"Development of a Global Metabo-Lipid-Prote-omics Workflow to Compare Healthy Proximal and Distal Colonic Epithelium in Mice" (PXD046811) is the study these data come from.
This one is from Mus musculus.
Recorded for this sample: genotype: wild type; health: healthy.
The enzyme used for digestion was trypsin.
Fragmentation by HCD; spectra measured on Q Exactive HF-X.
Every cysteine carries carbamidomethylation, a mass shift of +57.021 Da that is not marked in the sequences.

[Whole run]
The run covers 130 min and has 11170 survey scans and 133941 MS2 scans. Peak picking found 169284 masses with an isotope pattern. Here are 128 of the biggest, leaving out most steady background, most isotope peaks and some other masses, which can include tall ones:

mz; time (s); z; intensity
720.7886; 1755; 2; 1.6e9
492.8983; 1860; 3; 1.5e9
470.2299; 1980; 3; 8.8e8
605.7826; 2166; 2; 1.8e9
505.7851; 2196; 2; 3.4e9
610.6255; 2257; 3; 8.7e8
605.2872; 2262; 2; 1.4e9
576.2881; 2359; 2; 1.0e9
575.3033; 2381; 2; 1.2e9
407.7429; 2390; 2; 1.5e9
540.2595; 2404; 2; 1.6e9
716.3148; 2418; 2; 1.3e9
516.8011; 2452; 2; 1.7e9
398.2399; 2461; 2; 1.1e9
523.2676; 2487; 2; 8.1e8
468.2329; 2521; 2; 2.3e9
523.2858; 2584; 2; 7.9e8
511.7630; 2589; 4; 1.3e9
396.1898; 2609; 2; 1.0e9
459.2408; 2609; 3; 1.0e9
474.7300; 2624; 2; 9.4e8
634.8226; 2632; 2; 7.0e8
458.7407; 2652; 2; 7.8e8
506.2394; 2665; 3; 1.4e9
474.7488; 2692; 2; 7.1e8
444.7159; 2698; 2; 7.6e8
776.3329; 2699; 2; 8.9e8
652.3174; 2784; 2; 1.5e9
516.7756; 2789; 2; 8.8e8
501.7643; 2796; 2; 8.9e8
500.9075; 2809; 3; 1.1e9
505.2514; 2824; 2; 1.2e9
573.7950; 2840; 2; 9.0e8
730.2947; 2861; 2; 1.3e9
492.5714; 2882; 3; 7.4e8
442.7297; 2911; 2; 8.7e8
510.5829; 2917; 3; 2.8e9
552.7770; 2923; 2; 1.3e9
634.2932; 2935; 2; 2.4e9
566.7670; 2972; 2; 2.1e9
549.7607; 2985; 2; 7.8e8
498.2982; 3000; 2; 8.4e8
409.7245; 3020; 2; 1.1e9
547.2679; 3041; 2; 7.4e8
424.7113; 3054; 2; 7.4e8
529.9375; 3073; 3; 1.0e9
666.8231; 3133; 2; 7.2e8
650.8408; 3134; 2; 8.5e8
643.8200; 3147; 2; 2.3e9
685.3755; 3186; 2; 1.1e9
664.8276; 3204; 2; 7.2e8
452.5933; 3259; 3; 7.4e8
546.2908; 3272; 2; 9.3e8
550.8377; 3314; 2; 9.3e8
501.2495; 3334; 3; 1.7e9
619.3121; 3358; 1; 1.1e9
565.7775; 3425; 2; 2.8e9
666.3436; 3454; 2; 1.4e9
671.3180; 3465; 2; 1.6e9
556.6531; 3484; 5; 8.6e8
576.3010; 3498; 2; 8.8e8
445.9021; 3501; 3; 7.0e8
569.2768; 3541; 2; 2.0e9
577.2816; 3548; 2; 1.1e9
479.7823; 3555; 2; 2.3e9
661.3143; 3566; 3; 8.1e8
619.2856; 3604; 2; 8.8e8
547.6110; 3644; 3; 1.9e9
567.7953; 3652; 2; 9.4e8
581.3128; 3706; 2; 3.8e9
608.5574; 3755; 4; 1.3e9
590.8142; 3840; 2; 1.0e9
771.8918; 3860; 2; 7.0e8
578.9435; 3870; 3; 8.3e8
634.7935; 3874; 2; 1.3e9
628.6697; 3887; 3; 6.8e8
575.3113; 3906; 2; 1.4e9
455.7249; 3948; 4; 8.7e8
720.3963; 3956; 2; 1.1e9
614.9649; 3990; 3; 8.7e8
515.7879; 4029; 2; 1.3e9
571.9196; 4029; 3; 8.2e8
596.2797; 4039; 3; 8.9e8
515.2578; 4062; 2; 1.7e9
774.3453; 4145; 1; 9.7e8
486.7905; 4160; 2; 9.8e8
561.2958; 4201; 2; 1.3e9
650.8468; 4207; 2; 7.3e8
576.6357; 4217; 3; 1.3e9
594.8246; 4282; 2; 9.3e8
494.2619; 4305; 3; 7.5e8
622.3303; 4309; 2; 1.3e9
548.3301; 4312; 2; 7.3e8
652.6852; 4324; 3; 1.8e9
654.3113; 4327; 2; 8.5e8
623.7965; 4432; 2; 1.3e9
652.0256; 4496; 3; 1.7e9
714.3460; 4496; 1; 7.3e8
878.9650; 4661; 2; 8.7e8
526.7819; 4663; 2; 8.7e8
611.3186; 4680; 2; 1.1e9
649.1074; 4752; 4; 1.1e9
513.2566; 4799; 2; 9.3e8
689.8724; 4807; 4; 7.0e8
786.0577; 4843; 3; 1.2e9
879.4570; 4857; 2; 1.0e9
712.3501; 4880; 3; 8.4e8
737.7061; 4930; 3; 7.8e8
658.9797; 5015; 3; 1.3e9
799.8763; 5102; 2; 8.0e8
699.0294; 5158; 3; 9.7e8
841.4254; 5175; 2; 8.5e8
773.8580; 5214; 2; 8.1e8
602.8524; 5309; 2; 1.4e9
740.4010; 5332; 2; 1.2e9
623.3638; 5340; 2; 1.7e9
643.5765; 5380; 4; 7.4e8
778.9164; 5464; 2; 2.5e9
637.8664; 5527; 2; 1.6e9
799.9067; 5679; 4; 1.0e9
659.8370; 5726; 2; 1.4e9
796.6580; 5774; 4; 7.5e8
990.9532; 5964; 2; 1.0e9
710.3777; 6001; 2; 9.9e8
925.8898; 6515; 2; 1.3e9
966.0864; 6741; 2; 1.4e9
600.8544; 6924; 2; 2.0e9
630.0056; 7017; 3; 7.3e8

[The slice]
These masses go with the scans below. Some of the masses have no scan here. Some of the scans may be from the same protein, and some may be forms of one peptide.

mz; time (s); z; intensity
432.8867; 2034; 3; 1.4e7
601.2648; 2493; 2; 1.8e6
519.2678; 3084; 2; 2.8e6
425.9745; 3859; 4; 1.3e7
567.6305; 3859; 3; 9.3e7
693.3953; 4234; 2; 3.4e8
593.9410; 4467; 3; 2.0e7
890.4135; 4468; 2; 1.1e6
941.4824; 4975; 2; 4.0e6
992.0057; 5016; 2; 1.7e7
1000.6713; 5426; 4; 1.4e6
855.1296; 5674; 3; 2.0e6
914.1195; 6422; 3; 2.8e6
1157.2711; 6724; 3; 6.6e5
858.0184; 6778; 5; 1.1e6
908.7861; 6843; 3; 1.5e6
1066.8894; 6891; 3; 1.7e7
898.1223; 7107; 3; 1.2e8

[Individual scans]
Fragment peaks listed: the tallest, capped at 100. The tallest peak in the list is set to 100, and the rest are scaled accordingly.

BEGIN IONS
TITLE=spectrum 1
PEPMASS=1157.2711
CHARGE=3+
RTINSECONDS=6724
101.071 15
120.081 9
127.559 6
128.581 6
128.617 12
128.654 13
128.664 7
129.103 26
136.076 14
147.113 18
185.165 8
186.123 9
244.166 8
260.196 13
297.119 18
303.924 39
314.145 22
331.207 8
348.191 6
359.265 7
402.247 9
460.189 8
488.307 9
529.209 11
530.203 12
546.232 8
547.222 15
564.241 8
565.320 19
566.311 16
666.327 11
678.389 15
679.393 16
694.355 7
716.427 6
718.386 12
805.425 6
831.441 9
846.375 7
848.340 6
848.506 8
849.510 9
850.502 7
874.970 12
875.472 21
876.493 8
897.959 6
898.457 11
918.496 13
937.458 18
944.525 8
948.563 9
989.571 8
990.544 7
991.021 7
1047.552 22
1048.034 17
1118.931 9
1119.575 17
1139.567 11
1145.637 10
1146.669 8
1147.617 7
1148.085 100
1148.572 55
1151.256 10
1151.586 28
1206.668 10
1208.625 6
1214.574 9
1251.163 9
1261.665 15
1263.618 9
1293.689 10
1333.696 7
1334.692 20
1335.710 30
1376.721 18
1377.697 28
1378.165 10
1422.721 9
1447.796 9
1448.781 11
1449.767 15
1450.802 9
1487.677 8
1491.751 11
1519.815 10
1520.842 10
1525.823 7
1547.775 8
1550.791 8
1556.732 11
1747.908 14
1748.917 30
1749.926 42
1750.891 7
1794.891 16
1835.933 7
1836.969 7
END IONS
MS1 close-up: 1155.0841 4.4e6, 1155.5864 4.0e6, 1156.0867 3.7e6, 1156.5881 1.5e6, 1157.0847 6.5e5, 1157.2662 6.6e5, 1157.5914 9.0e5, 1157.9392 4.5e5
Best candidate: DRVYLASLETLDNGKPFQESYVLDLDEVIK (0.90)
From: Aldehyde dehydrogenase X, mitochondrial (Aldh1b1, Q9CZS1)
Annotated peaks: imm Q at 101.071; imm F at 120.081; y1-H2O at 129.103; imm Y at 136.076; y1 at 147.113; y2 at 260.196; int YLA at 348.191; y3 at 359.265; y4 at 488.307; y6 at 716.427; b6 at 718.386; b7 at 805.425; y7 at 831.441; y15 2+ at 897.959; y15 2+ 13C at 898.457; b8 at 918.496; y8 at 944.525; b9 at 1047.552; b10 at 1148.572; precursor-H2O 3+ at 1151.256; precursor-NH3 3+ at 1151.586; y10 at 1206.668; b11 at 1261.665; b22 2+ at 1263.618; y11 at 1293.689; b12 at 1376.721; b24 2+ at 1377.697; y12 at 1422.721; b26 2+ at 1491.751; b14 at 1547.775; y13 at 1550.791; y15 at 1794.891

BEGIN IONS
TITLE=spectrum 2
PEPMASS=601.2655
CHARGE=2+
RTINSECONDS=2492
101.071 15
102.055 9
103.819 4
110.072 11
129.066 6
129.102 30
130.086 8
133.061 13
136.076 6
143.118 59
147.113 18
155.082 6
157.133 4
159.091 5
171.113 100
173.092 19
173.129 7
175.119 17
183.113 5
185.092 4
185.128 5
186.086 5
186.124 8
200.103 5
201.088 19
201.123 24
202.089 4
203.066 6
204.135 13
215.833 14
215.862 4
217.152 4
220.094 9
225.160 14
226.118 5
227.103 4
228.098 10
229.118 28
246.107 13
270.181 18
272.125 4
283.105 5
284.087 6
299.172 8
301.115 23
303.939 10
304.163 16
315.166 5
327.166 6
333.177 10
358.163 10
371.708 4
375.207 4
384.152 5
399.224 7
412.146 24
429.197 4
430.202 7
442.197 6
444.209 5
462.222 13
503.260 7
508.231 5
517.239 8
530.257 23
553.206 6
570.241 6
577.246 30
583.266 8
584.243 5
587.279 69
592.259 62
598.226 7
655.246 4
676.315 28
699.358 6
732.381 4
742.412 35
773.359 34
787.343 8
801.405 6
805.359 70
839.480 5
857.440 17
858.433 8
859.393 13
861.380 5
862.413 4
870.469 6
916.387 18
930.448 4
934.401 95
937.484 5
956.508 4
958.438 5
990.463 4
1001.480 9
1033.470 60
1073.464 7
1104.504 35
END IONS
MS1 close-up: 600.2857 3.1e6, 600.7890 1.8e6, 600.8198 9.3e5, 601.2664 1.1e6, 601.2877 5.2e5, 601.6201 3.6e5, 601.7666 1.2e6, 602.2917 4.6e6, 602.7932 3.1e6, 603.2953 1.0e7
Best candidate: QN[+0.9840]GQWGPEER (0.99)
From: Galectin-9 (Lgals9, O08573)
Annotated peaks: a1 at 101.071; imm E at 102.055; imm W at 159.091; y1 at 175.119; b3-H2O at 283.105; b3-NH3 at 284.087; b3 at 301.115; y2 at 304.163; b4-NH3 at 412.146; y4 at 530.257; y5 at 587.279; precursor-H2O 2+ at 592.259; b5-NH3 at 598.226; b6-NH3 at 655.246; y6 at 773.359; y8 at 958.438; y9 at 1073.464

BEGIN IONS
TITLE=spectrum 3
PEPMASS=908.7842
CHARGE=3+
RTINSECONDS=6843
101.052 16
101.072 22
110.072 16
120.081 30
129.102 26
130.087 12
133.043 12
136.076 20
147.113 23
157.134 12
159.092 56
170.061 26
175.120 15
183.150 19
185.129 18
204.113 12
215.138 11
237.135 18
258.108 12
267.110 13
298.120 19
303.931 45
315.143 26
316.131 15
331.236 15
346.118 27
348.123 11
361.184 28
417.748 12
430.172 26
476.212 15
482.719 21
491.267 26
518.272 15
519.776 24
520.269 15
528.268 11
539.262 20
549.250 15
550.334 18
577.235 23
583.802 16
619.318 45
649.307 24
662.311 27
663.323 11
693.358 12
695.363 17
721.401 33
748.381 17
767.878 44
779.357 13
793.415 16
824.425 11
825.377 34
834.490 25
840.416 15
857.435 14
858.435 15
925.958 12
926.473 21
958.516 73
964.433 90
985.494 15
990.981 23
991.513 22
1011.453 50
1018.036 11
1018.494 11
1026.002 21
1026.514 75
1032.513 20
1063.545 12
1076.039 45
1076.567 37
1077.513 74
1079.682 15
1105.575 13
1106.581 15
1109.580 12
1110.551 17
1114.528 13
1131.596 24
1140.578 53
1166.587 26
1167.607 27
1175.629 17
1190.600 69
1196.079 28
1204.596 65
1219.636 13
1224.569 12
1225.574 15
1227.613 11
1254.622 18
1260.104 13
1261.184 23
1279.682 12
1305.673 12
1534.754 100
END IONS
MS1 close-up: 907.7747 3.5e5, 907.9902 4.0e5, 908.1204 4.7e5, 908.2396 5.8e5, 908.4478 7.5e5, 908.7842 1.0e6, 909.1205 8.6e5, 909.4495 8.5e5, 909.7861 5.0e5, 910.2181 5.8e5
Best candidate: HEPVGVCGQIIPW[+31.9898]NFPLVMQGWK (0.90)
From: Aldehyde dehydrogenase X, mitochondrial (Aldh1b1, Q9CZS1)
Annotated peaks: imm Q at 101.072; imm H at 110.072; imm F at 120.081; y1-H2O at 129.102; y1-NH3 at 130.087; imm C(cam) at 133.043; y1 at 147.113; imm W at 159.092; b2 at 267.110; int CGQ at 346.118; int PW[+31.9898]N at 430.172; b9 2+ at 482.719; y4 at 518.272; b10 2+ at 539.262; b6 at 619.318; y5 at 649.307; y6 at 748.381; y12 2+ at 767.878; b7 at 779.357; y13 2+ at 824.425; y8 at 958.516; b9 at 964.433; b10 at 1077.513; y9 at 1105.575; y9 13C at 1106.581; b11 at 1190.600; y10 at 1219.636; y12 at 1534.754

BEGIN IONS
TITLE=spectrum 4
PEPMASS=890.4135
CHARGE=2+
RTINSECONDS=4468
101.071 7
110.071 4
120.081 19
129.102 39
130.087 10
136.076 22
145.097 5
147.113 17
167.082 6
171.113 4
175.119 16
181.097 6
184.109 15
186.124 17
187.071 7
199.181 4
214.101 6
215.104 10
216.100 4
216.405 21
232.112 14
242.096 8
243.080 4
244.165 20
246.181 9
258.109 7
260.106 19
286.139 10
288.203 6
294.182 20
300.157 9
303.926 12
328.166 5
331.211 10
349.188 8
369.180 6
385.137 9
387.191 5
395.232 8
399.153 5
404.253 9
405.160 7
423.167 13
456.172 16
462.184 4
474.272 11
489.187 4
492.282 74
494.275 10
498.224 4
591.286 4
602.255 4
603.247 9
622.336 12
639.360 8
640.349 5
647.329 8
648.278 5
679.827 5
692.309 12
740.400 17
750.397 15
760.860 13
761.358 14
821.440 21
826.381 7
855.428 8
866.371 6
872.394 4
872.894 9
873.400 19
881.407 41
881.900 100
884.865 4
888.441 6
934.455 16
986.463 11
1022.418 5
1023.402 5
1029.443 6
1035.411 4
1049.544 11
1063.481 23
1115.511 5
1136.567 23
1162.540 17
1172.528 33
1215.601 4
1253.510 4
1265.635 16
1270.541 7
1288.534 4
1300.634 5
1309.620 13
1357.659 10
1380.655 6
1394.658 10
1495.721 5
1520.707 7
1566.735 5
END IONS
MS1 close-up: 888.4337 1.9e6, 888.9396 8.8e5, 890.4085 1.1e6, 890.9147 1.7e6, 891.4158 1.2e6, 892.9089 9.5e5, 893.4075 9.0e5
Best candidate: QMYGKGEMDTFPTFK (0.90)
From: ATP synthase peripheral stalk subunit F6, mitochondrial (Atp5pf, P97450)
Annotated peaks: a1 at 101.071; imm F at 120.081; y1-H2O at 129.102; y1-NH3 at 130.087; imm Y at 136.076; y1 at 147.113; int GK at 186.124; int GE at 187.071; a2 at 232.112; b2-H2O at 242.096; b2-NH3 at 243.080; b2 at 260.106; y2 at 294.182; int YGK at 349.188; y3 at 395.232; b3-H2O at 405.160; b3 at 423.167; b4-H2O at 462.184; y4-H2O at 474.272; y4 at 492.282; y5 at 639.360; b6-NH3 at 648.278; y6 at 740.400; y13 2+ at 760.860; y13 2+ 13C at 761.358; y14 2+ at 826.381; y7 at 855.428; precursor-H2O 2+ at 881.407; precursor-NH3 2+ at 881.900; y8 at 986.463; b9-H2O at 1022.418; b9-NH3 at 1023.402; y9 at 1115.511; y10 at 1172.528; b11-H2O at 1270.541; b11 at 1288.534; y11 at 1300.634; y12 at 1357.659; y13 at 1520.707
Probable co-eluting peptide: QSGEAFVELESEDDVK (2+, m/z 891.41): b2 at 216.100; y2 at 246.181; y6 at 692.309; y9 at 1063.481; y11 at 1309.620; y12 at 1380.655

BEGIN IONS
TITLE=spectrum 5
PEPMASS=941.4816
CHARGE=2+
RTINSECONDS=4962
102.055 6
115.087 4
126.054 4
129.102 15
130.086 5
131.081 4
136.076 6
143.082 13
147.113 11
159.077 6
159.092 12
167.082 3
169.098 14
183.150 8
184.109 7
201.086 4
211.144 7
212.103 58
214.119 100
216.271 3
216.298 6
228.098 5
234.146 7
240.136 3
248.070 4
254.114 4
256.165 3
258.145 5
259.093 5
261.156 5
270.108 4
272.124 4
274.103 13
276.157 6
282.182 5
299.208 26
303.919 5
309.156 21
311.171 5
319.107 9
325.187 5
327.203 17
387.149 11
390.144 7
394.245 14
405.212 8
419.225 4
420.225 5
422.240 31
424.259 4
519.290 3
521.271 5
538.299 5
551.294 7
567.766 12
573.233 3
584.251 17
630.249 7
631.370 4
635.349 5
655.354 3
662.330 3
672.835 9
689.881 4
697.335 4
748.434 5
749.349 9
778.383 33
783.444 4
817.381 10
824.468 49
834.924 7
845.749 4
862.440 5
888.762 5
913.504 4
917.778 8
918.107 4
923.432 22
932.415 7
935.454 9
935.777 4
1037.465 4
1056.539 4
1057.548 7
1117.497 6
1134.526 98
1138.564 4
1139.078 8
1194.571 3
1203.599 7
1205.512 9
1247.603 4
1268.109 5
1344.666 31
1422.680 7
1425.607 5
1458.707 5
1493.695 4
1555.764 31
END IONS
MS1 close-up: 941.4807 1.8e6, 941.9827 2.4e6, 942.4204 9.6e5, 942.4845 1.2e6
Best candidate: AAALPNPIPNPEICYNK (0.99)
From: Aldehyde dehydrogenase X, mitochondrial (Aldh1b1, Q9CZS1)
Annotated peaks: imm E at 102.055; a2 at 115.087; y1-H2O at 129.102; y1-NH3 at 130.086; imm Y at 136.076; b2 at 143.082; y1 at 147.113; int LP-CO at 183.150; int PN-CO at 184.109; int LP at 211.144; int PN at 212.103; b3 at 214.119; int AAL at 256.165; y2 at 261.156; int ALP at 282.182; a4 at 299.208; int PNP at 309.156; int LPN at 325.187; b4 at 327.203; int LPNP at 422.240; b5 at 424.259; int PNPIP at 519.290; b6-NH3 at 521.271; b6 at 538.299; y9 2+ at 567.766; y4 at 584.251; b7 at 635.349; y11 2+ at 672.835; y5 at 697.335; b8 at 748.434; y13 2+ at 778.383; y14 2+ at 834.924; y7 at 923.432; y8 at 1037.465; y9-NH3 at 1117.497; y9 at 1134.526; y10 at 1247.603; y11 at 1344.666; y12 at 1458.707; y13 at 1555.764

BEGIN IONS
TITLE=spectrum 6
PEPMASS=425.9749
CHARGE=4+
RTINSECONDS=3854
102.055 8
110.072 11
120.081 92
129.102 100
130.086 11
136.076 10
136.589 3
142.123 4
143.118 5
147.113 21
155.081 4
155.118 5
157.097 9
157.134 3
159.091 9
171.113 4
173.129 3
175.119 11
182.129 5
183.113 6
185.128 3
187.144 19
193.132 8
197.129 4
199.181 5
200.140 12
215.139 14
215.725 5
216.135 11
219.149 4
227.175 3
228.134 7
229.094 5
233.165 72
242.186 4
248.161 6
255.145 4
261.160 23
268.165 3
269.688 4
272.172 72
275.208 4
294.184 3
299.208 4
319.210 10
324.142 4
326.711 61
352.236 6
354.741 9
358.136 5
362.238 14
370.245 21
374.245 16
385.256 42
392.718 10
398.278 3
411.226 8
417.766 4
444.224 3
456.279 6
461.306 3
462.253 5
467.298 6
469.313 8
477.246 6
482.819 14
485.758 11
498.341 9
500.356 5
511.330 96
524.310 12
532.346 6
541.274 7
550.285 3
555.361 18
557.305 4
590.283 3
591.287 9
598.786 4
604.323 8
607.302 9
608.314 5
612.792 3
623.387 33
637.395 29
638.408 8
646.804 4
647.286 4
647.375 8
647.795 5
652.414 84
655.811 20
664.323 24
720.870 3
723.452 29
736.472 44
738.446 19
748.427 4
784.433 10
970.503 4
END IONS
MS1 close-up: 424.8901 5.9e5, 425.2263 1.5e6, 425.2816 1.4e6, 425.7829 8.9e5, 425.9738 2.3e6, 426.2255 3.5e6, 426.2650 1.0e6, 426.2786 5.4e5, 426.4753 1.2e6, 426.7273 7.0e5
Best candidate: LFINNEWHDAVSKK (0.99)
From: Aldehyde dehydrogenase X, mitochondrial (Aldh1b1, Q9CZS1)
Annotated peaks: imm E at 102.055; imm H at 110.072; imm F at 120.081; y1-H2O at 129.102; y1-NH3 at 130.086; y1 at 147.113; imm W at 159.091; a2 at 233.165; b2 at 261.160; y2 at 275.208; int NNE at 358.136; y3 at 362.238; b3 at 374.245; y7 2+ at 392.718; y4 at 461.306; y8-NH3 2+ at 477.246; y8 2+ at 485.758; y5 at 532.346; y9-H2O 2+ at 541.274; y9 2+ at 550.285; y10-NH3 2+ at 598.786; y10 2+ at 607.302; y6 at 647.375; y11-NH3 2+ at 655.811; y11 2+ at 664.323; y12 2+ at 720.870; y7 at 784.433; y8 at 970.503

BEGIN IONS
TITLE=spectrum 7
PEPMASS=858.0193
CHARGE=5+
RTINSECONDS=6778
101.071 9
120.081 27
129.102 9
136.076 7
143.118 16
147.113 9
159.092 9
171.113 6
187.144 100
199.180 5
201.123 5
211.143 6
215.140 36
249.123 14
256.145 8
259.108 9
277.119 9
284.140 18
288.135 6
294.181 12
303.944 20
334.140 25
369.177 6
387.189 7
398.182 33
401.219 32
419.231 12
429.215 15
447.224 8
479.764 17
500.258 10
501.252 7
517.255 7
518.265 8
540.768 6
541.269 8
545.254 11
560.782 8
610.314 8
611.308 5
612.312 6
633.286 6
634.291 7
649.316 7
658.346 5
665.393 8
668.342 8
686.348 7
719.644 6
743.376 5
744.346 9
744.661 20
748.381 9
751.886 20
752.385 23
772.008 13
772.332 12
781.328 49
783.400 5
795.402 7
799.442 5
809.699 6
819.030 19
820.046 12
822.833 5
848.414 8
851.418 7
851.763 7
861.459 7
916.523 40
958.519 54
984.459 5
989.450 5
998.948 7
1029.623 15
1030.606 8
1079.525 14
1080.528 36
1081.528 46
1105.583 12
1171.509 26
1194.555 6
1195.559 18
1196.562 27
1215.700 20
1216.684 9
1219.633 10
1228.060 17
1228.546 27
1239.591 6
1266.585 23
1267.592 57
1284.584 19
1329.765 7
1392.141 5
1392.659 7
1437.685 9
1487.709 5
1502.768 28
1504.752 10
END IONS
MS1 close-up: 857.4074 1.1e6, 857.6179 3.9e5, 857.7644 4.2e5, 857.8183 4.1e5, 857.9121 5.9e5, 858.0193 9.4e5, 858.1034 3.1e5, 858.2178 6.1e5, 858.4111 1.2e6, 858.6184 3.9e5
Best candidate: TIPMDGEHFCFTRHEPVGVCGQIIPWNFPLVMQGWK selected as M+2 (0.80); or TIPMDGEHFCFTRHEPVGVCGQ[+0.9840]IIPWNFPLVMQGWK selected as M+1 (0.10)
The 1 Da shift has two readings: isotope or deamidation.
From: Aldehyde dehydrogenase X, mitochondrial (Aldh1b1, Q9CZS1)
Annotated peaks for the first candidate: imm Q at 101.071; imm F at 120.081; y1-H2O at 129.102; y1 at 147.113; imm W at 159.092; a2 at 187.144; b2 at 215.140; b3-H2O at 294.181; int PWN at 398.182; y8 2+ at 479.764; y4-NH3 at 501.252; int PWNF at 545.254; y10 2+ at 610.314; y5 at 649.316; y12-NH3 2+ at 743.376; y6 at 748.381; y12 2+ at 751.886; y12 2+ 13C at 752.385; y7 at 861.459; y8 at 958.519; y9 at 1105.583; y10 at 1219.633; y12 at 1502.768

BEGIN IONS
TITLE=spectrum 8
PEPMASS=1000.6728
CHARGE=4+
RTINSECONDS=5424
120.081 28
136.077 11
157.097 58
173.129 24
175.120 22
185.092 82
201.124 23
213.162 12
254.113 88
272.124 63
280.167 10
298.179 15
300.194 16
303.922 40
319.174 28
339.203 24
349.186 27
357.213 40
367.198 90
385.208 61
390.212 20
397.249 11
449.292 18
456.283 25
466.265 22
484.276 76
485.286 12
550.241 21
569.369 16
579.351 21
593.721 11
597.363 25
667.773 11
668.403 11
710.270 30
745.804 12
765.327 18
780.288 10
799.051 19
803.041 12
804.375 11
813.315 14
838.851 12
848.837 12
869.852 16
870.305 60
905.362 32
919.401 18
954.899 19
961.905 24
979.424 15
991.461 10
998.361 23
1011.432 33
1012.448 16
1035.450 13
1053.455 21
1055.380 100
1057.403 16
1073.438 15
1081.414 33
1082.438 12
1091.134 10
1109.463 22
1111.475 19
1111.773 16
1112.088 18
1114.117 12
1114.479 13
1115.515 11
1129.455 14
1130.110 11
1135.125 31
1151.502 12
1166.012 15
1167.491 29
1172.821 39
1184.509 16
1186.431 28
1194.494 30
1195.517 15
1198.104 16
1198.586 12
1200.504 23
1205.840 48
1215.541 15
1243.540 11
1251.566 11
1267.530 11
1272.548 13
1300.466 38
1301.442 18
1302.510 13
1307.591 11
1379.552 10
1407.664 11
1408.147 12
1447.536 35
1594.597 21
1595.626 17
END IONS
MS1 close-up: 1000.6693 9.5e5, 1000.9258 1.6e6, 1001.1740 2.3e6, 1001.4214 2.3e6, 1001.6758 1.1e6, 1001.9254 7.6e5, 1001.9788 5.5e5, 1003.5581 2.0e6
Best candidate: SPSIVLADADM[+15.9949]EHAVDQCHEALFFNMGQCCCAGSR (0.99)
From: Aldehyde dehydrogenase X, mitochondrial (Aldh1b1, Q9CZS1)
Annotated peaks: imm F at 120.081; a2 at 157.097; int SI-CO at 173.129; y1 at 175.120; b2 at 185.092; int SI at 201.124; int IV at 213.162; b3-H2O at 254.113; b3 at 272.124; int PSI-H2O at 280.167; int PSI at 298.179; int SIV at 300.194; y3 at 319.174; a4 at 357.213; b4-H2O at 367.198; b4 at 385.208; y4 at 390.212; a5 at 456.283; b5-H2O at 466.265; b5 at 484.276; y5 at 550.241; a6 at 569.369; b6-H2O at 579.351; y10 2+ at 593.721; b6 at 597.363; b7 at 668.403; y6 at 710.270; y7 at 870.305; y8 at 998.361; y9 at 1055.380; b20 2+ at 1111.475; y29 3+ at 1135.125; y30 3+ at 1172.821; y10 at 1186.431; y31 3+ at 1205.840; y32 3+ at 1243.540; y33 3+ at 1272.548; y11 at 1300.466; y12 at 1447.536; y13 at 1594.597

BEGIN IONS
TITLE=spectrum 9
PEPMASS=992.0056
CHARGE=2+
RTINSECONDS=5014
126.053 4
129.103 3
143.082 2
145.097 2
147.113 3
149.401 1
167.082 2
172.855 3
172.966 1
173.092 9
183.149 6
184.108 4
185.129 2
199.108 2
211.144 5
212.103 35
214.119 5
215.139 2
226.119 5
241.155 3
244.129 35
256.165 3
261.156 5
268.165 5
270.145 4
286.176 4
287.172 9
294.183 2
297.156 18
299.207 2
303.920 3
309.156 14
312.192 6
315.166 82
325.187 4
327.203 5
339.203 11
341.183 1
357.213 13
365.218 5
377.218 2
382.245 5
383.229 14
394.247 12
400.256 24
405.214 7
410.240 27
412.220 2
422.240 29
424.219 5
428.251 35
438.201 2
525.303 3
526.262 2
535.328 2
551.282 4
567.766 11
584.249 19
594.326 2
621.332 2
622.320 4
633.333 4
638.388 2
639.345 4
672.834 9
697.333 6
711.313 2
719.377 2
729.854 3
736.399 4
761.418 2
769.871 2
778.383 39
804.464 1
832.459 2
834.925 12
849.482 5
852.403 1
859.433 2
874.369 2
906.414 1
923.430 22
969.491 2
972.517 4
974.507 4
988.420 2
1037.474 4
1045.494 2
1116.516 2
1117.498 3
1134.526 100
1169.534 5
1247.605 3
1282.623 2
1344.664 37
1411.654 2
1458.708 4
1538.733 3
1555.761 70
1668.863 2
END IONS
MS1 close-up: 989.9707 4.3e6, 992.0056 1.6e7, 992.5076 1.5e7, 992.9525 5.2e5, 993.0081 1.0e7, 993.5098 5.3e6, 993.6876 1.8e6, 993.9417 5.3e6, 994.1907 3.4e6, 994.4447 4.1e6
Compared with scan 5, the neutral mass is about 101.05 Da heavier. Recurring here: scan 5's y9 2+, y10, y11, y11 2+, y12, y13, y13 2+ and y14 2+. Moved by the same mass: that scan's b2 to 244.129 (b3 here), b3 to 315.166 (b4 here), b4 to 428.251 (b5 here), b5 to 525.303 (b6 here), b6 to 639.345 (b7 here).
Best candidate: TAAALPNPIPNPEICYNK (0.99)
From: Aldehyde dehydrogenase X, mitochondrial (Aldh1b1, Q9CZS1)
Annotated peaks: y1-H2O at 129.103; int AA at 143.082; a2 at 145.097; y1 at 147.113; b2 at 173.092; int LP-CO at 183.149; int PN-CO at 184.108; int AL at 185.129; int LP at 211.144; int PN at 212.103; int AAA at 214.119; b3-H2O at 226.119; b3 at 244.129; int AAL at 256.165; y2 at 261.156; a4 at 287.172; b4-H2O at 297.156; int PNP at 309.156; b4 at 315.166; int LPN at 325.187; int AAAL at 327.203; a5 at 400.256; b5-H2O at 410.240; int LPNP at 422.240; y3 at 424.219; b5 at 428.251; int PNPE at 438.201; b6 at 525.303; int PNPEI at 551.282; y9 2+ at 567.766; y4 at 584.249; b7-H2O at 621.332; b7-NH3 at 622.320; int PNPIPN at 633.333; b7 at 639.345; y11 2+ at 672.834; y5 at 697.333; int PNPEIC at 711.313; b8-NH3 at 719.377; y12 2+ at 729.854; b8 at 736.399; y13-NH3 2+ at 769.871; y13 2+ at 778.383; b9-NH3 at 832.459; y14 2+ at 834.925; b9 at 849.482; y7 at 923.430; y8 at 1037.474; y9-H2O at 1116.516; y9-NH3 at 1117.498; y9 at 1134.526; y10 at 1247.605; y11 at 1344.664; y12 at 1458.708; y13-NH3 at 1538.733; y13 at 1555.761

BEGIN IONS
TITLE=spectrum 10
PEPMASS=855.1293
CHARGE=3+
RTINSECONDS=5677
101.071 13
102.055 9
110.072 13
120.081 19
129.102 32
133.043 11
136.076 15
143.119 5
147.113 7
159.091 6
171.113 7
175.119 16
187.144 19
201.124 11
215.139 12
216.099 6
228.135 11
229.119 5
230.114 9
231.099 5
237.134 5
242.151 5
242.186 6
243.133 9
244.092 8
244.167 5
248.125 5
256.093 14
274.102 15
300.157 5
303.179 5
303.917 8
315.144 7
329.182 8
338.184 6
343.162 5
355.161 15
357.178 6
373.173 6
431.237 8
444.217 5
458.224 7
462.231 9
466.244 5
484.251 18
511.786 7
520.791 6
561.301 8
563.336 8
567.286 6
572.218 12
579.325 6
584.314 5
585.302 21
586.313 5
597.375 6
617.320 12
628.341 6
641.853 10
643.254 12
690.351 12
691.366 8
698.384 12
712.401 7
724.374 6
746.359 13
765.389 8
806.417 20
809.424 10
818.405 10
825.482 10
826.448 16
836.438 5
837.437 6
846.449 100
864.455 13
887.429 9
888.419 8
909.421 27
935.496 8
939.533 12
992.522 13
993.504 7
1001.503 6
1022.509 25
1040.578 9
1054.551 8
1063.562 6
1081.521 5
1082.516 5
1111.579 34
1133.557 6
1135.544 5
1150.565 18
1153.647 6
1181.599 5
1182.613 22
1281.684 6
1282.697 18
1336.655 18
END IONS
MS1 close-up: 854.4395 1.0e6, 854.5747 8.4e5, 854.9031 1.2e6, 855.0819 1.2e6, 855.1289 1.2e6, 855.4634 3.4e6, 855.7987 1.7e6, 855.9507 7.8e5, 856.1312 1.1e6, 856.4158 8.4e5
Best candidate: LKNLQDINTLEVAGDIQLTHVQT (0.99)
From: Galectin-9 (Lgals9, O08573)
Annotated peaks: imm Q at 101.071; y1-H2O at 102.055; imm H at 110.072; int VAG at 228.135; y2-H2O at 230.114; y2-NH3 at 231.099; b2 at 242.186; int AGD at 244.092; y2 at 248.125; int EVA at 300.157; y3-H2O at 329.182; int THV at 338.184; int DIN at 343.162; int LQD at 357.178; int NTLE at 458.224; y4-H2O at 466.244; y4 at 484.251; b9-H2O 2+ at 511.786; b9 2+ at 520.791; y5-H2O at 567.286; y5 at 585.302; b5 at 597.375; b11 2+ at 641.853; y6 at 698.384; b6 at 712.401; y7-NH3 at 809.424; b7 at 825.482; y7 at 826.448; b8 at 939.533; b9 at 1040.578; y9 at 1054.551; y10 at 1111.579; b10 at 1153.647; y11 at 1182.613; y12 at 1281.684; b11 at 1282.697
Probable co-eluting peptide: DGTVWQLYEWQQR (2+, m/z 854.91): y1 at 175.119; b3 at 274.102; y2 at 303.179; b4 at 373.173; y3 at 431.237; y4 at 617.320; y5 at 746.359; y6 at 909.421; y7 at 1022.509; y8 at 1150.565

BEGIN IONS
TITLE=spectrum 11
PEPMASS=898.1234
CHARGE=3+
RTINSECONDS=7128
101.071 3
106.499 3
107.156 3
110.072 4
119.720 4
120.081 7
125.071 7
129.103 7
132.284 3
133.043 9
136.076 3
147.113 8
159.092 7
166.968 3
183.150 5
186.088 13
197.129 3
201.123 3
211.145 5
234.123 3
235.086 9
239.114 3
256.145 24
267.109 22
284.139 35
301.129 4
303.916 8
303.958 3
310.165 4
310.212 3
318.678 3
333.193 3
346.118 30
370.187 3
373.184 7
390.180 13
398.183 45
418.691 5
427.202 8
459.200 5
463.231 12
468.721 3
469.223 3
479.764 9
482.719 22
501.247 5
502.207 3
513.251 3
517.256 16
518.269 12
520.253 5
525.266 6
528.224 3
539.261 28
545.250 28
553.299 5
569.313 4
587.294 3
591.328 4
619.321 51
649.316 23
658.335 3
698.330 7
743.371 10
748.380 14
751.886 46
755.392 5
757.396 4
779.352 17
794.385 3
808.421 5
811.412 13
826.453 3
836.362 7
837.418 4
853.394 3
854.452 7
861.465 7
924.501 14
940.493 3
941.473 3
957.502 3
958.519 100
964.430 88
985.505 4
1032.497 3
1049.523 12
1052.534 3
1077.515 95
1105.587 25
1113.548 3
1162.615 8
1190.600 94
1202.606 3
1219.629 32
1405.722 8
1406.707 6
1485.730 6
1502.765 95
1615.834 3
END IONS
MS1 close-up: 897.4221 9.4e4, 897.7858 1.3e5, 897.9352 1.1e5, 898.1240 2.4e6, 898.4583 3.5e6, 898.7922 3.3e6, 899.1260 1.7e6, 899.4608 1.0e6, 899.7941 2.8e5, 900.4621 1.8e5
Against scan 3, this peptide measures about 31.98 Da lighter. Shared peaks include that scan's b11, y1, y4, y5, y6, y8, y9 and y10. Shifted by that mass, divided by the ion's charge: that scan's y12 to 1502.765, y12 2+ to 751.886, y13 2+ to 808.421.
Best candidate: HEPVGVCGQIIPWNFPLVMQGWK (0.99)
From: Aldehyde dehydrogenase X, mitochondrial (Aldh1b1, Q9CZS1)
Annotated peaks: imm Q at 101.071; imm H at 110.072; imm F at 120.081; y1-H2O at 129.103; imm C(cam) at 133.043; y1 at 147.113; imm W at 159.092; int IP-CO at 183.150; int GQ at 186.088; int PV at 197.129; int IP at 211.145; a2 at 239.114; int PW-CO at 256.145; b2 at 267.109; int PW at 284.139; int WN at 301.129; b6 2+ at 310.165; int PLV at 310.212; y2 at 333.193; int CGQ at 346.118; y3-NH3 at 373.184; b7 2+ at 390.180; int PWN at 398.183; b8 2+ at 418.691; int CGQI at 459.200; b4 at 463.231; y8 2+ at 479.764; b9 2+ at 482.719; y4-NH3 at 501.247; int PVGVC at 513.251; y4 at 518.269; b5 at 520.253; b10 2+ at 539.261; int PWNF at 545.250; y9 2+ at 553.299; int PLVMQ at 569.313; b11-NH3 2+ at 587.294; a6 at 591.328; b6 at 619.321; y5 at 649.316; y12-NH3 2+ at 743.371; y6 at 748.380; y12 2+ at 751.886; int PWNFPL at 755.392; b7 at 779.352; b14 2+ at 794.385; y13 2+ at 808.421; y7 at 861.465; y16 2+ at 957.502; y8 at 958.519; b9 at 964.430; a10 at 1049.523; b10 at 1077.515; y9 at 1105.587; b11 at 1190.600; y10-NH3 at 1202.606; y10 at 1219.629; y11 at 1405.722; y12-NH3 at 1485.730; y12 at 1502.765; y13 at 1615.834

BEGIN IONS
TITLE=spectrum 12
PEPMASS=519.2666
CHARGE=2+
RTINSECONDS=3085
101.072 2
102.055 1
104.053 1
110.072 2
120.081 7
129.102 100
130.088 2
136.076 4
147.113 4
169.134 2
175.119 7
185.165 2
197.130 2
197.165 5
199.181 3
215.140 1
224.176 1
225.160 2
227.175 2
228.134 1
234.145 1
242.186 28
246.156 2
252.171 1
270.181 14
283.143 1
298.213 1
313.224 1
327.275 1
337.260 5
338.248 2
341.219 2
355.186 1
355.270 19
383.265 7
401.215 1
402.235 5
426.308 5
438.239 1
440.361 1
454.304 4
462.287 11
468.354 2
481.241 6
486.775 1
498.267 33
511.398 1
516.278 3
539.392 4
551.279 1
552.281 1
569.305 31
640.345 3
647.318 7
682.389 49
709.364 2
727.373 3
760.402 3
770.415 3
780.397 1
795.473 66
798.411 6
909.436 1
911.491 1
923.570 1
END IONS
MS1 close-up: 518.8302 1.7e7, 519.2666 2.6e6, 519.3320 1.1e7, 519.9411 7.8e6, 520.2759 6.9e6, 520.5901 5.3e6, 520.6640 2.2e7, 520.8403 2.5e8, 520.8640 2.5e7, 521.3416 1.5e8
Best candidate: KMQMPFQK (0.50); or KLEAM[+15.9949]TNSK (0.10)
The evidence is split between these peptides.
From: Galectin-9 (Lgals9, O08573), if the peptide is right
Annotated peaks for the first candidate: imm Q at 101.072; imm M at 104.053; imm F at 120.081; y1-H2O at 129.102; y1-NH3 at 130.088; y1 at 147.113; y7 at 909.436
Probable co-eluting peptide: IKIIAPPER (2+, m/z 518.83): y1 at 175.119; b2 at 242.186; b3 at 355.270; y3 at 401.215; b4 at 468.354; y4 at 498.267; b5 at 539.392; y5 at 569.305; y6 at 682.389; y7 at 795.473; y8 at 923.570

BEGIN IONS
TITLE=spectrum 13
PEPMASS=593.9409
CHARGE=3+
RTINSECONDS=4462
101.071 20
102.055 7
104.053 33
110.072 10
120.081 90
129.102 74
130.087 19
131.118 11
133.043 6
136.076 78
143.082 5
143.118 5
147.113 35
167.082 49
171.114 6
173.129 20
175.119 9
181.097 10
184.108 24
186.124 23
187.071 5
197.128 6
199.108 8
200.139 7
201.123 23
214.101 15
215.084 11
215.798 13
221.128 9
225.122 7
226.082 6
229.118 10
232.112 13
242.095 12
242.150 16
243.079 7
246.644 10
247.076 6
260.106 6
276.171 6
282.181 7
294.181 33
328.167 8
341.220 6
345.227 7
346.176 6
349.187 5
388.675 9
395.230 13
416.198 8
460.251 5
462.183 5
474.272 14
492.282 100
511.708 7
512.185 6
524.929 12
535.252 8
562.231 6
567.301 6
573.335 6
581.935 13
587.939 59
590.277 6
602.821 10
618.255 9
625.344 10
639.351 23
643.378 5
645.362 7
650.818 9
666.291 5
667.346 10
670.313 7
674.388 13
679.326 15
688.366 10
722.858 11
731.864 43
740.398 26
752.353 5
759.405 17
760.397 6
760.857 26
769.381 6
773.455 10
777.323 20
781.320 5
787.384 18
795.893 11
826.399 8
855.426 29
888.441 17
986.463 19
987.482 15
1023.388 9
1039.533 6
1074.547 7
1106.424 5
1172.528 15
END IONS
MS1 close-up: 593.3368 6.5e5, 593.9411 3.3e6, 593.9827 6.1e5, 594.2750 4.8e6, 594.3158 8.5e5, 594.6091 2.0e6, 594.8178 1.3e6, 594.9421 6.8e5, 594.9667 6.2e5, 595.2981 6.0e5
Same neutral mass as scan 4, in a different charge state and at about the same time. Shared peaks include that scan's y3, y4, y5, y6, y7, y8, y10 and y13 2+.
Best candidate: QMYGKGEMDTFPTFK (0.99)
From: ATP synthase peripheral stalk subunit F6, mitochondrial (Atp5pf, P97450)
Annotated peaks: a1 at 101.071; imm E at 102.055; imm M at 104.053; imm F at 120.081; y1-H2O at 129.102; y1-NH3 at 130.087; imm Y at 136.076; y1 at 147.113; int PT-CO at 171.114; int PT-H2O at 181.097; int GK at 186.124; int GE at 187.071; int PT at 199.108; a2 at 232.112; b2-H2O at 242.095; b2-NH3 at 243.079; y4 2+ at 246.644; int MD at 247.076; b2 at 260.106; y2-H2O at 276.171; y2 at 294.181; int TFP-H2O at 328.167; int TFP at 346.176; int YGK at 349.187; b7-H2O 2+ at 388.675; y3 at 395.230; b4-H2O at 462.183; y4-H2O at 474.272; y4 at 492.282; b9-H2O 2+ at 511.708; b10-H2O 2+ at 562.231; precursor-H2O 3+ at 587.939; b5-H2O at 590.277; y5 at 639.351; y11 2+ at 650.818; y12 2+ at 679.326; y6 at 740.398; y13-NH3 2+ at 752.353; y13 2+ at 760.857; b7-NH3 at 777.323; y7 at 855.426; y8 at 986.463; b9-NH3 at 1023.388; y10 at 1172.528

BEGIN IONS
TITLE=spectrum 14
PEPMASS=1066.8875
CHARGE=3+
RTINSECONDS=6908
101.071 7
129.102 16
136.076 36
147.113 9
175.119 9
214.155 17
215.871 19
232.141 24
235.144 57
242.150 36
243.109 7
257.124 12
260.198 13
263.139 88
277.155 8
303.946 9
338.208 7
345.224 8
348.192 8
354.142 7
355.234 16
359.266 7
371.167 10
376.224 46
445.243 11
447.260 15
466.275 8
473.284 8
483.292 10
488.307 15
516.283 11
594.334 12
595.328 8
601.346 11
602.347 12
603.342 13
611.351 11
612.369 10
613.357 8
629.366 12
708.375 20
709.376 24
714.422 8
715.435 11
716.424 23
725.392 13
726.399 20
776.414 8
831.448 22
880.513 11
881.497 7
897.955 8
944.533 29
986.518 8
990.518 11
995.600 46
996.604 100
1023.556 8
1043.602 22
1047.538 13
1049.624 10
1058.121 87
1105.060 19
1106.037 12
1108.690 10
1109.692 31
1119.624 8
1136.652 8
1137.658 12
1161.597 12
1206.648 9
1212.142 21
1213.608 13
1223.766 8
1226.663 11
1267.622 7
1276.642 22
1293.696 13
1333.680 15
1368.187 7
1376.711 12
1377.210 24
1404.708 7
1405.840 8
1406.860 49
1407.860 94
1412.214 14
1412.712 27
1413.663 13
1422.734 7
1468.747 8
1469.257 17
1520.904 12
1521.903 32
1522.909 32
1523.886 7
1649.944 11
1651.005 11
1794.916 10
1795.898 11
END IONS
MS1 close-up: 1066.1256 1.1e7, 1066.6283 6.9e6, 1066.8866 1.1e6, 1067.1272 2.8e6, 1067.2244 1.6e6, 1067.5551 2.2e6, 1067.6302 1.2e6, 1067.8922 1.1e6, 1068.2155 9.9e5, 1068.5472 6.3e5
Relative to scan 1, this peptide measures about 271.15 Da lighter. The peaks in common include that scan's y6, y7, y8, y10, y11, y12, y15 and y15 2+. Shifted by that mass: that scan's b9 to 776.414 (b7 here), b14 to 1276.642 (b12 here).
Best candidate: VYLASLETLDNGKPFQESYVLDLDEVIK (0.99)
From: Aldehyde dehydrogenase X, mitochondrial (Aldh1b1, Q9CZS1)
Annotated peaks: imm Q at 101.071; y1-H2O at 129.102; imm Y at 136.076; y1 at 147.113; a2 at 235.144; y2 at 260.198; b2 at 263.139; int YLA at 348.192; y3 at 359.266; b3 at 376.224; b4 at 447.260; y4 at 488.307; b5-H2O at 516.283; y10-NH3 2+ at 595.328; y5 at 603.342; b6-H2O at 629.366; y6 at 716.424; b7 at 776.414; y7 at 831.448; y15 2+ at 897.955; y8 at 944.533; y17 2+ at 990.518; y9 at 1043.602; y18 2+ at 1047.538; y19 2+ at 1105.060; y20 2+ at 1161.597; y10 at 1206.648; y21 2+ at 1212.142; y22-H2O 2+ at 1267.622; b12 at 1276.642; y11 at 1293.696; y24-NH3 2+ at 1368.187; y24 2+ at 1376.711; y24 2+ 13C at 1377.210; y12-H2O at 1404.708; y25 2+ at 1412.214; y25 2+ 13C at 1412.712; y12 at 1422.734; y26 2+ at 1468.747; y26 2+ 13C at 1469.257; y15 at 1794.916
Probable co-eluting peptide: QIIQQNPSLLPALLQQIGR (2+, m/z 1065.62): y1 at 175.119; y2 at 232.141; b2 at 242.150; y3 at 345.224; b3 at 355.234; y4 at 473.284; b4 at 483.292; y5 at 601.346; b5 at 611.351; y6 at 714.422; b6 at 725.392; y9 at 995.600; y10 at 1108.690

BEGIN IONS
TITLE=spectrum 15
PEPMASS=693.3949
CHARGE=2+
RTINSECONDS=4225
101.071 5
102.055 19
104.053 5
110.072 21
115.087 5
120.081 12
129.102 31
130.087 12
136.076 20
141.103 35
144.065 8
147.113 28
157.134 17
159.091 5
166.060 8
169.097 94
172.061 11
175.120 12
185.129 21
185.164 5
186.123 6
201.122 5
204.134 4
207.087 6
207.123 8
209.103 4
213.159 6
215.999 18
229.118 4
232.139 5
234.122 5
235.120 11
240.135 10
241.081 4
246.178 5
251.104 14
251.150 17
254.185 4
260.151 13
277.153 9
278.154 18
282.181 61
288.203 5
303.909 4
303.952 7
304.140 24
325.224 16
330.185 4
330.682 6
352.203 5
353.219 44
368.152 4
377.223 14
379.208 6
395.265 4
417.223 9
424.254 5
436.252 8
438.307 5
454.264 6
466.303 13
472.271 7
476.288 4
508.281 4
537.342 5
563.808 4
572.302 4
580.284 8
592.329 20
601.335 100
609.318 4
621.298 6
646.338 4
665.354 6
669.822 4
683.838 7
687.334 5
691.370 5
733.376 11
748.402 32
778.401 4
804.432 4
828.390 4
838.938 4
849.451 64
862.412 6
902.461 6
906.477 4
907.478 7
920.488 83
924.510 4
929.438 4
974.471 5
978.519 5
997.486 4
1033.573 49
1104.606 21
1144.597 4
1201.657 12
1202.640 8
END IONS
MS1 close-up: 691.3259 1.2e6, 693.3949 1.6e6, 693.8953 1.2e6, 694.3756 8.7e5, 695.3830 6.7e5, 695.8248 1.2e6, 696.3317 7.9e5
Best candidate: LAPALATGNTVVMK (0.99)
From: Aldehyde dehydrogenase X, mitochondrial (Aldh1b1, Q9CZS1)
Annotated peaks: imm M at 104.053; y1-H2O at 129.102; y1-NH3 at 130.087; int AP-CO at 141.103; y1 at 147.113; a2 at 157.134; int AP at 169.097; b2 at 185.129; int TV at 201.122; int APA at 240.135; a3 at 254.185; y2 at 278.154; b3 at 282.181; a4 at 325.224; int VVM at 330.185; b4 at 353.219; y3 at 377.223; a5 at 438.307; int PALAT at 454.264; b5 at 466.303; y4 at 476.288; y10-H2O 2+ at 508.281; b6 at 537.342; y12-H2O 2+ at 592.329; y12 2+ at 601.335; y7 at 748.402; y8 at 849.451; y9 at 920.488; y10 at 1033.573; y11 at 1104.606; y12 at 1201.657

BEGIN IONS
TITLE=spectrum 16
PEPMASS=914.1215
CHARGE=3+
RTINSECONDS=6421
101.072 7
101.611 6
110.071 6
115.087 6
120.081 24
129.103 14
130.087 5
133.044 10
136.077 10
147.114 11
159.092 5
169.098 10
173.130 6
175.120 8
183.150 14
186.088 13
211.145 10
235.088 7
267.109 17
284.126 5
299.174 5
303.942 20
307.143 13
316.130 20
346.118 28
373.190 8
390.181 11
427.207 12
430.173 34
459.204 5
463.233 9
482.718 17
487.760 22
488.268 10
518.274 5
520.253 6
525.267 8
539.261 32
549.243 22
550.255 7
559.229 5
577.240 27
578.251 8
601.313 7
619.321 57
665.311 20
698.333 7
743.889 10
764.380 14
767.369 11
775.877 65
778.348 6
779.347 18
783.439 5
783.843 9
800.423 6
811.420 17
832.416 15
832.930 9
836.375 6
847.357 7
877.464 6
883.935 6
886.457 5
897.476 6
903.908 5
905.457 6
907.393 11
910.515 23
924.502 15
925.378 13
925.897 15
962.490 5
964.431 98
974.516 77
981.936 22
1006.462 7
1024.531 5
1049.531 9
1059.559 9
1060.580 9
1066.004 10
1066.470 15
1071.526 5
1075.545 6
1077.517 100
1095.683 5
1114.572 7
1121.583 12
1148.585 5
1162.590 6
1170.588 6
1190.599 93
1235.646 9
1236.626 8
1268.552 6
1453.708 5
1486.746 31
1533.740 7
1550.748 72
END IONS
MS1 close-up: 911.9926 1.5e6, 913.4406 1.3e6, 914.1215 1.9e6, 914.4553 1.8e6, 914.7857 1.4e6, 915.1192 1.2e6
Relative to scan 3, the neutral mass is about 16.01 Da heavier. Shared peaks include scan 3's b7, b9, b9 2+, b10, b10 2+, b11, y1 and y4. Moved by the same mass: that scan's y5 to 665.311, y6 to 764.380, y8 to 974.516, y9 to 1121.583, y10 to 1235.646.
Best candidate: HEPVGVCGQIIPW[+31.9898]NFPLVM[+15.9949]QGWK (0.90)
From: Aldehyde dehydrogenase X, mitochondrial (Aldh1b1, Q9CZS1)
Annotated peaks: imm Q at 101.072; imm H at 110.071; imm F at 120.081; y1-H2O at 129.103; y1-NH3 at 130.087; imm C(cam) at 133.044; y1 at 147.114; imm W at 159.092; int IP-CO at 183.150; int GQ at 186.088; int IP at 211.145; b2 at 267.109; int GQI at 299.174; int PW[+31.9898] at 316.130; int CGQ at 346.118; y3-NH3 at 373.190; b7 2+ at 390.181; int PW[+31.9898]N at 430.173; int CGQI at 459.204; b4 at 463.233; b9 2+ at 482.718; y8 2+ at 487.760; y4 at 518.274; b5 at 520.253; b10 2+ at 539.261; int PW[+31.9898]NF at 577.240; b6-H2O at 601.313; b6 at 619.321; y5 at 665.311; y6 at 764.380; y12-NH3 2+ at 767.369; y12 2+ at 775.877; b7 at 779.347; y13-CH4SO 2+ at 800.423; y13 2+ at 832.416; b8 at 836.375; y7 at 877.464; b15 2+ at 883.935; y8-CH4SO at 910.515; b9 at 964.431; y8 at 974.516; b10 at 1077.517; y9 at 1121.583; b11 at 1190.599; y10 at 1235.646; y11 at 1453.708; y12-CH4SO at 1486.746; y12-NH3 at 1533.740; y12 at 1550.748

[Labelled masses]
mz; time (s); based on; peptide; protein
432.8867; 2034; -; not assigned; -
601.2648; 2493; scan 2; QN[+0.9840]GQWGPEER; Lgals9
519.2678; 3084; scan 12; KMQMPFQK (uncertain); Lgals9, if the peptide is right
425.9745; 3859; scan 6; LFINNEWHDAVSKK; Aldh1b1
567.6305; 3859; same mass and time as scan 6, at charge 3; LFINNEWHDAVSKK; Aldh1b1
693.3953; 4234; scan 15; LAPALATGNTVVMK; Aldh1b1
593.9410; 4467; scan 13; QMYGKGEMDTFPTFK; Atp5pf
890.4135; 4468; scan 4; QMYGKGEMDTFPTFK; Atp5pf
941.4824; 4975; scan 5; AAALPNPIPNPEICYNK; Aldh1b1
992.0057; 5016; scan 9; TAAALPNPIPNPEICYNK; Aldh1b1
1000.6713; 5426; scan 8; SPSIVLADADM[+15.9949]EHAVDQCHEALFFNMGQCCCAGSR; Aldh1b1
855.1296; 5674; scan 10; LKNLQDINTLEVAGDIQLTHVQT; Lgals9
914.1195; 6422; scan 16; HEPVGVCGQIIPW[+31.9898]NFPLVM[+15.9949]QGWK; Aldh1b1
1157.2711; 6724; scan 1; DRVYLASLETLDNGKPFQESYVLDLDEVIK; Aldh1b1
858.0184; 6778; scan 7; TIPMDGEHFCFTRHEPVGVCGQIIPWNFPLVMQGWK selected as M+2 (uncertain); Aldh1b1
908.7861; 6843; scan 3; HEPVGVCGQIIPW[+31.9898]NFPLVMQGWK; Aldh1b1
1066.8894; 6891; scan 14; VYLASLETLDNGKPFQESYVLDLDEVIK; Aldh1b1
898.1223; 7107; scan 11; HEPVGVCGQIIPWNFPLVMQGWK; Aldh1b1

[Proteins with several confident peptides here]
- Scans 1, 3, 5, 6, 7, 8, 9, 11, 14, 15 and 16: 9 peptides of Aldehyde dehydrogenase X, mitochondrial (Aldh1b1, Q9CZS1). These scans cover residues 23-54, 117-146, 162-211 and 292-326 of its 519 residues.
- Scans 2 and 10: 2 peptides of Galectin-9 (Lgals9, O08573). These scans cover residues 77-86 and 331-353 of its 353 residues. Scan 12 may belong here too.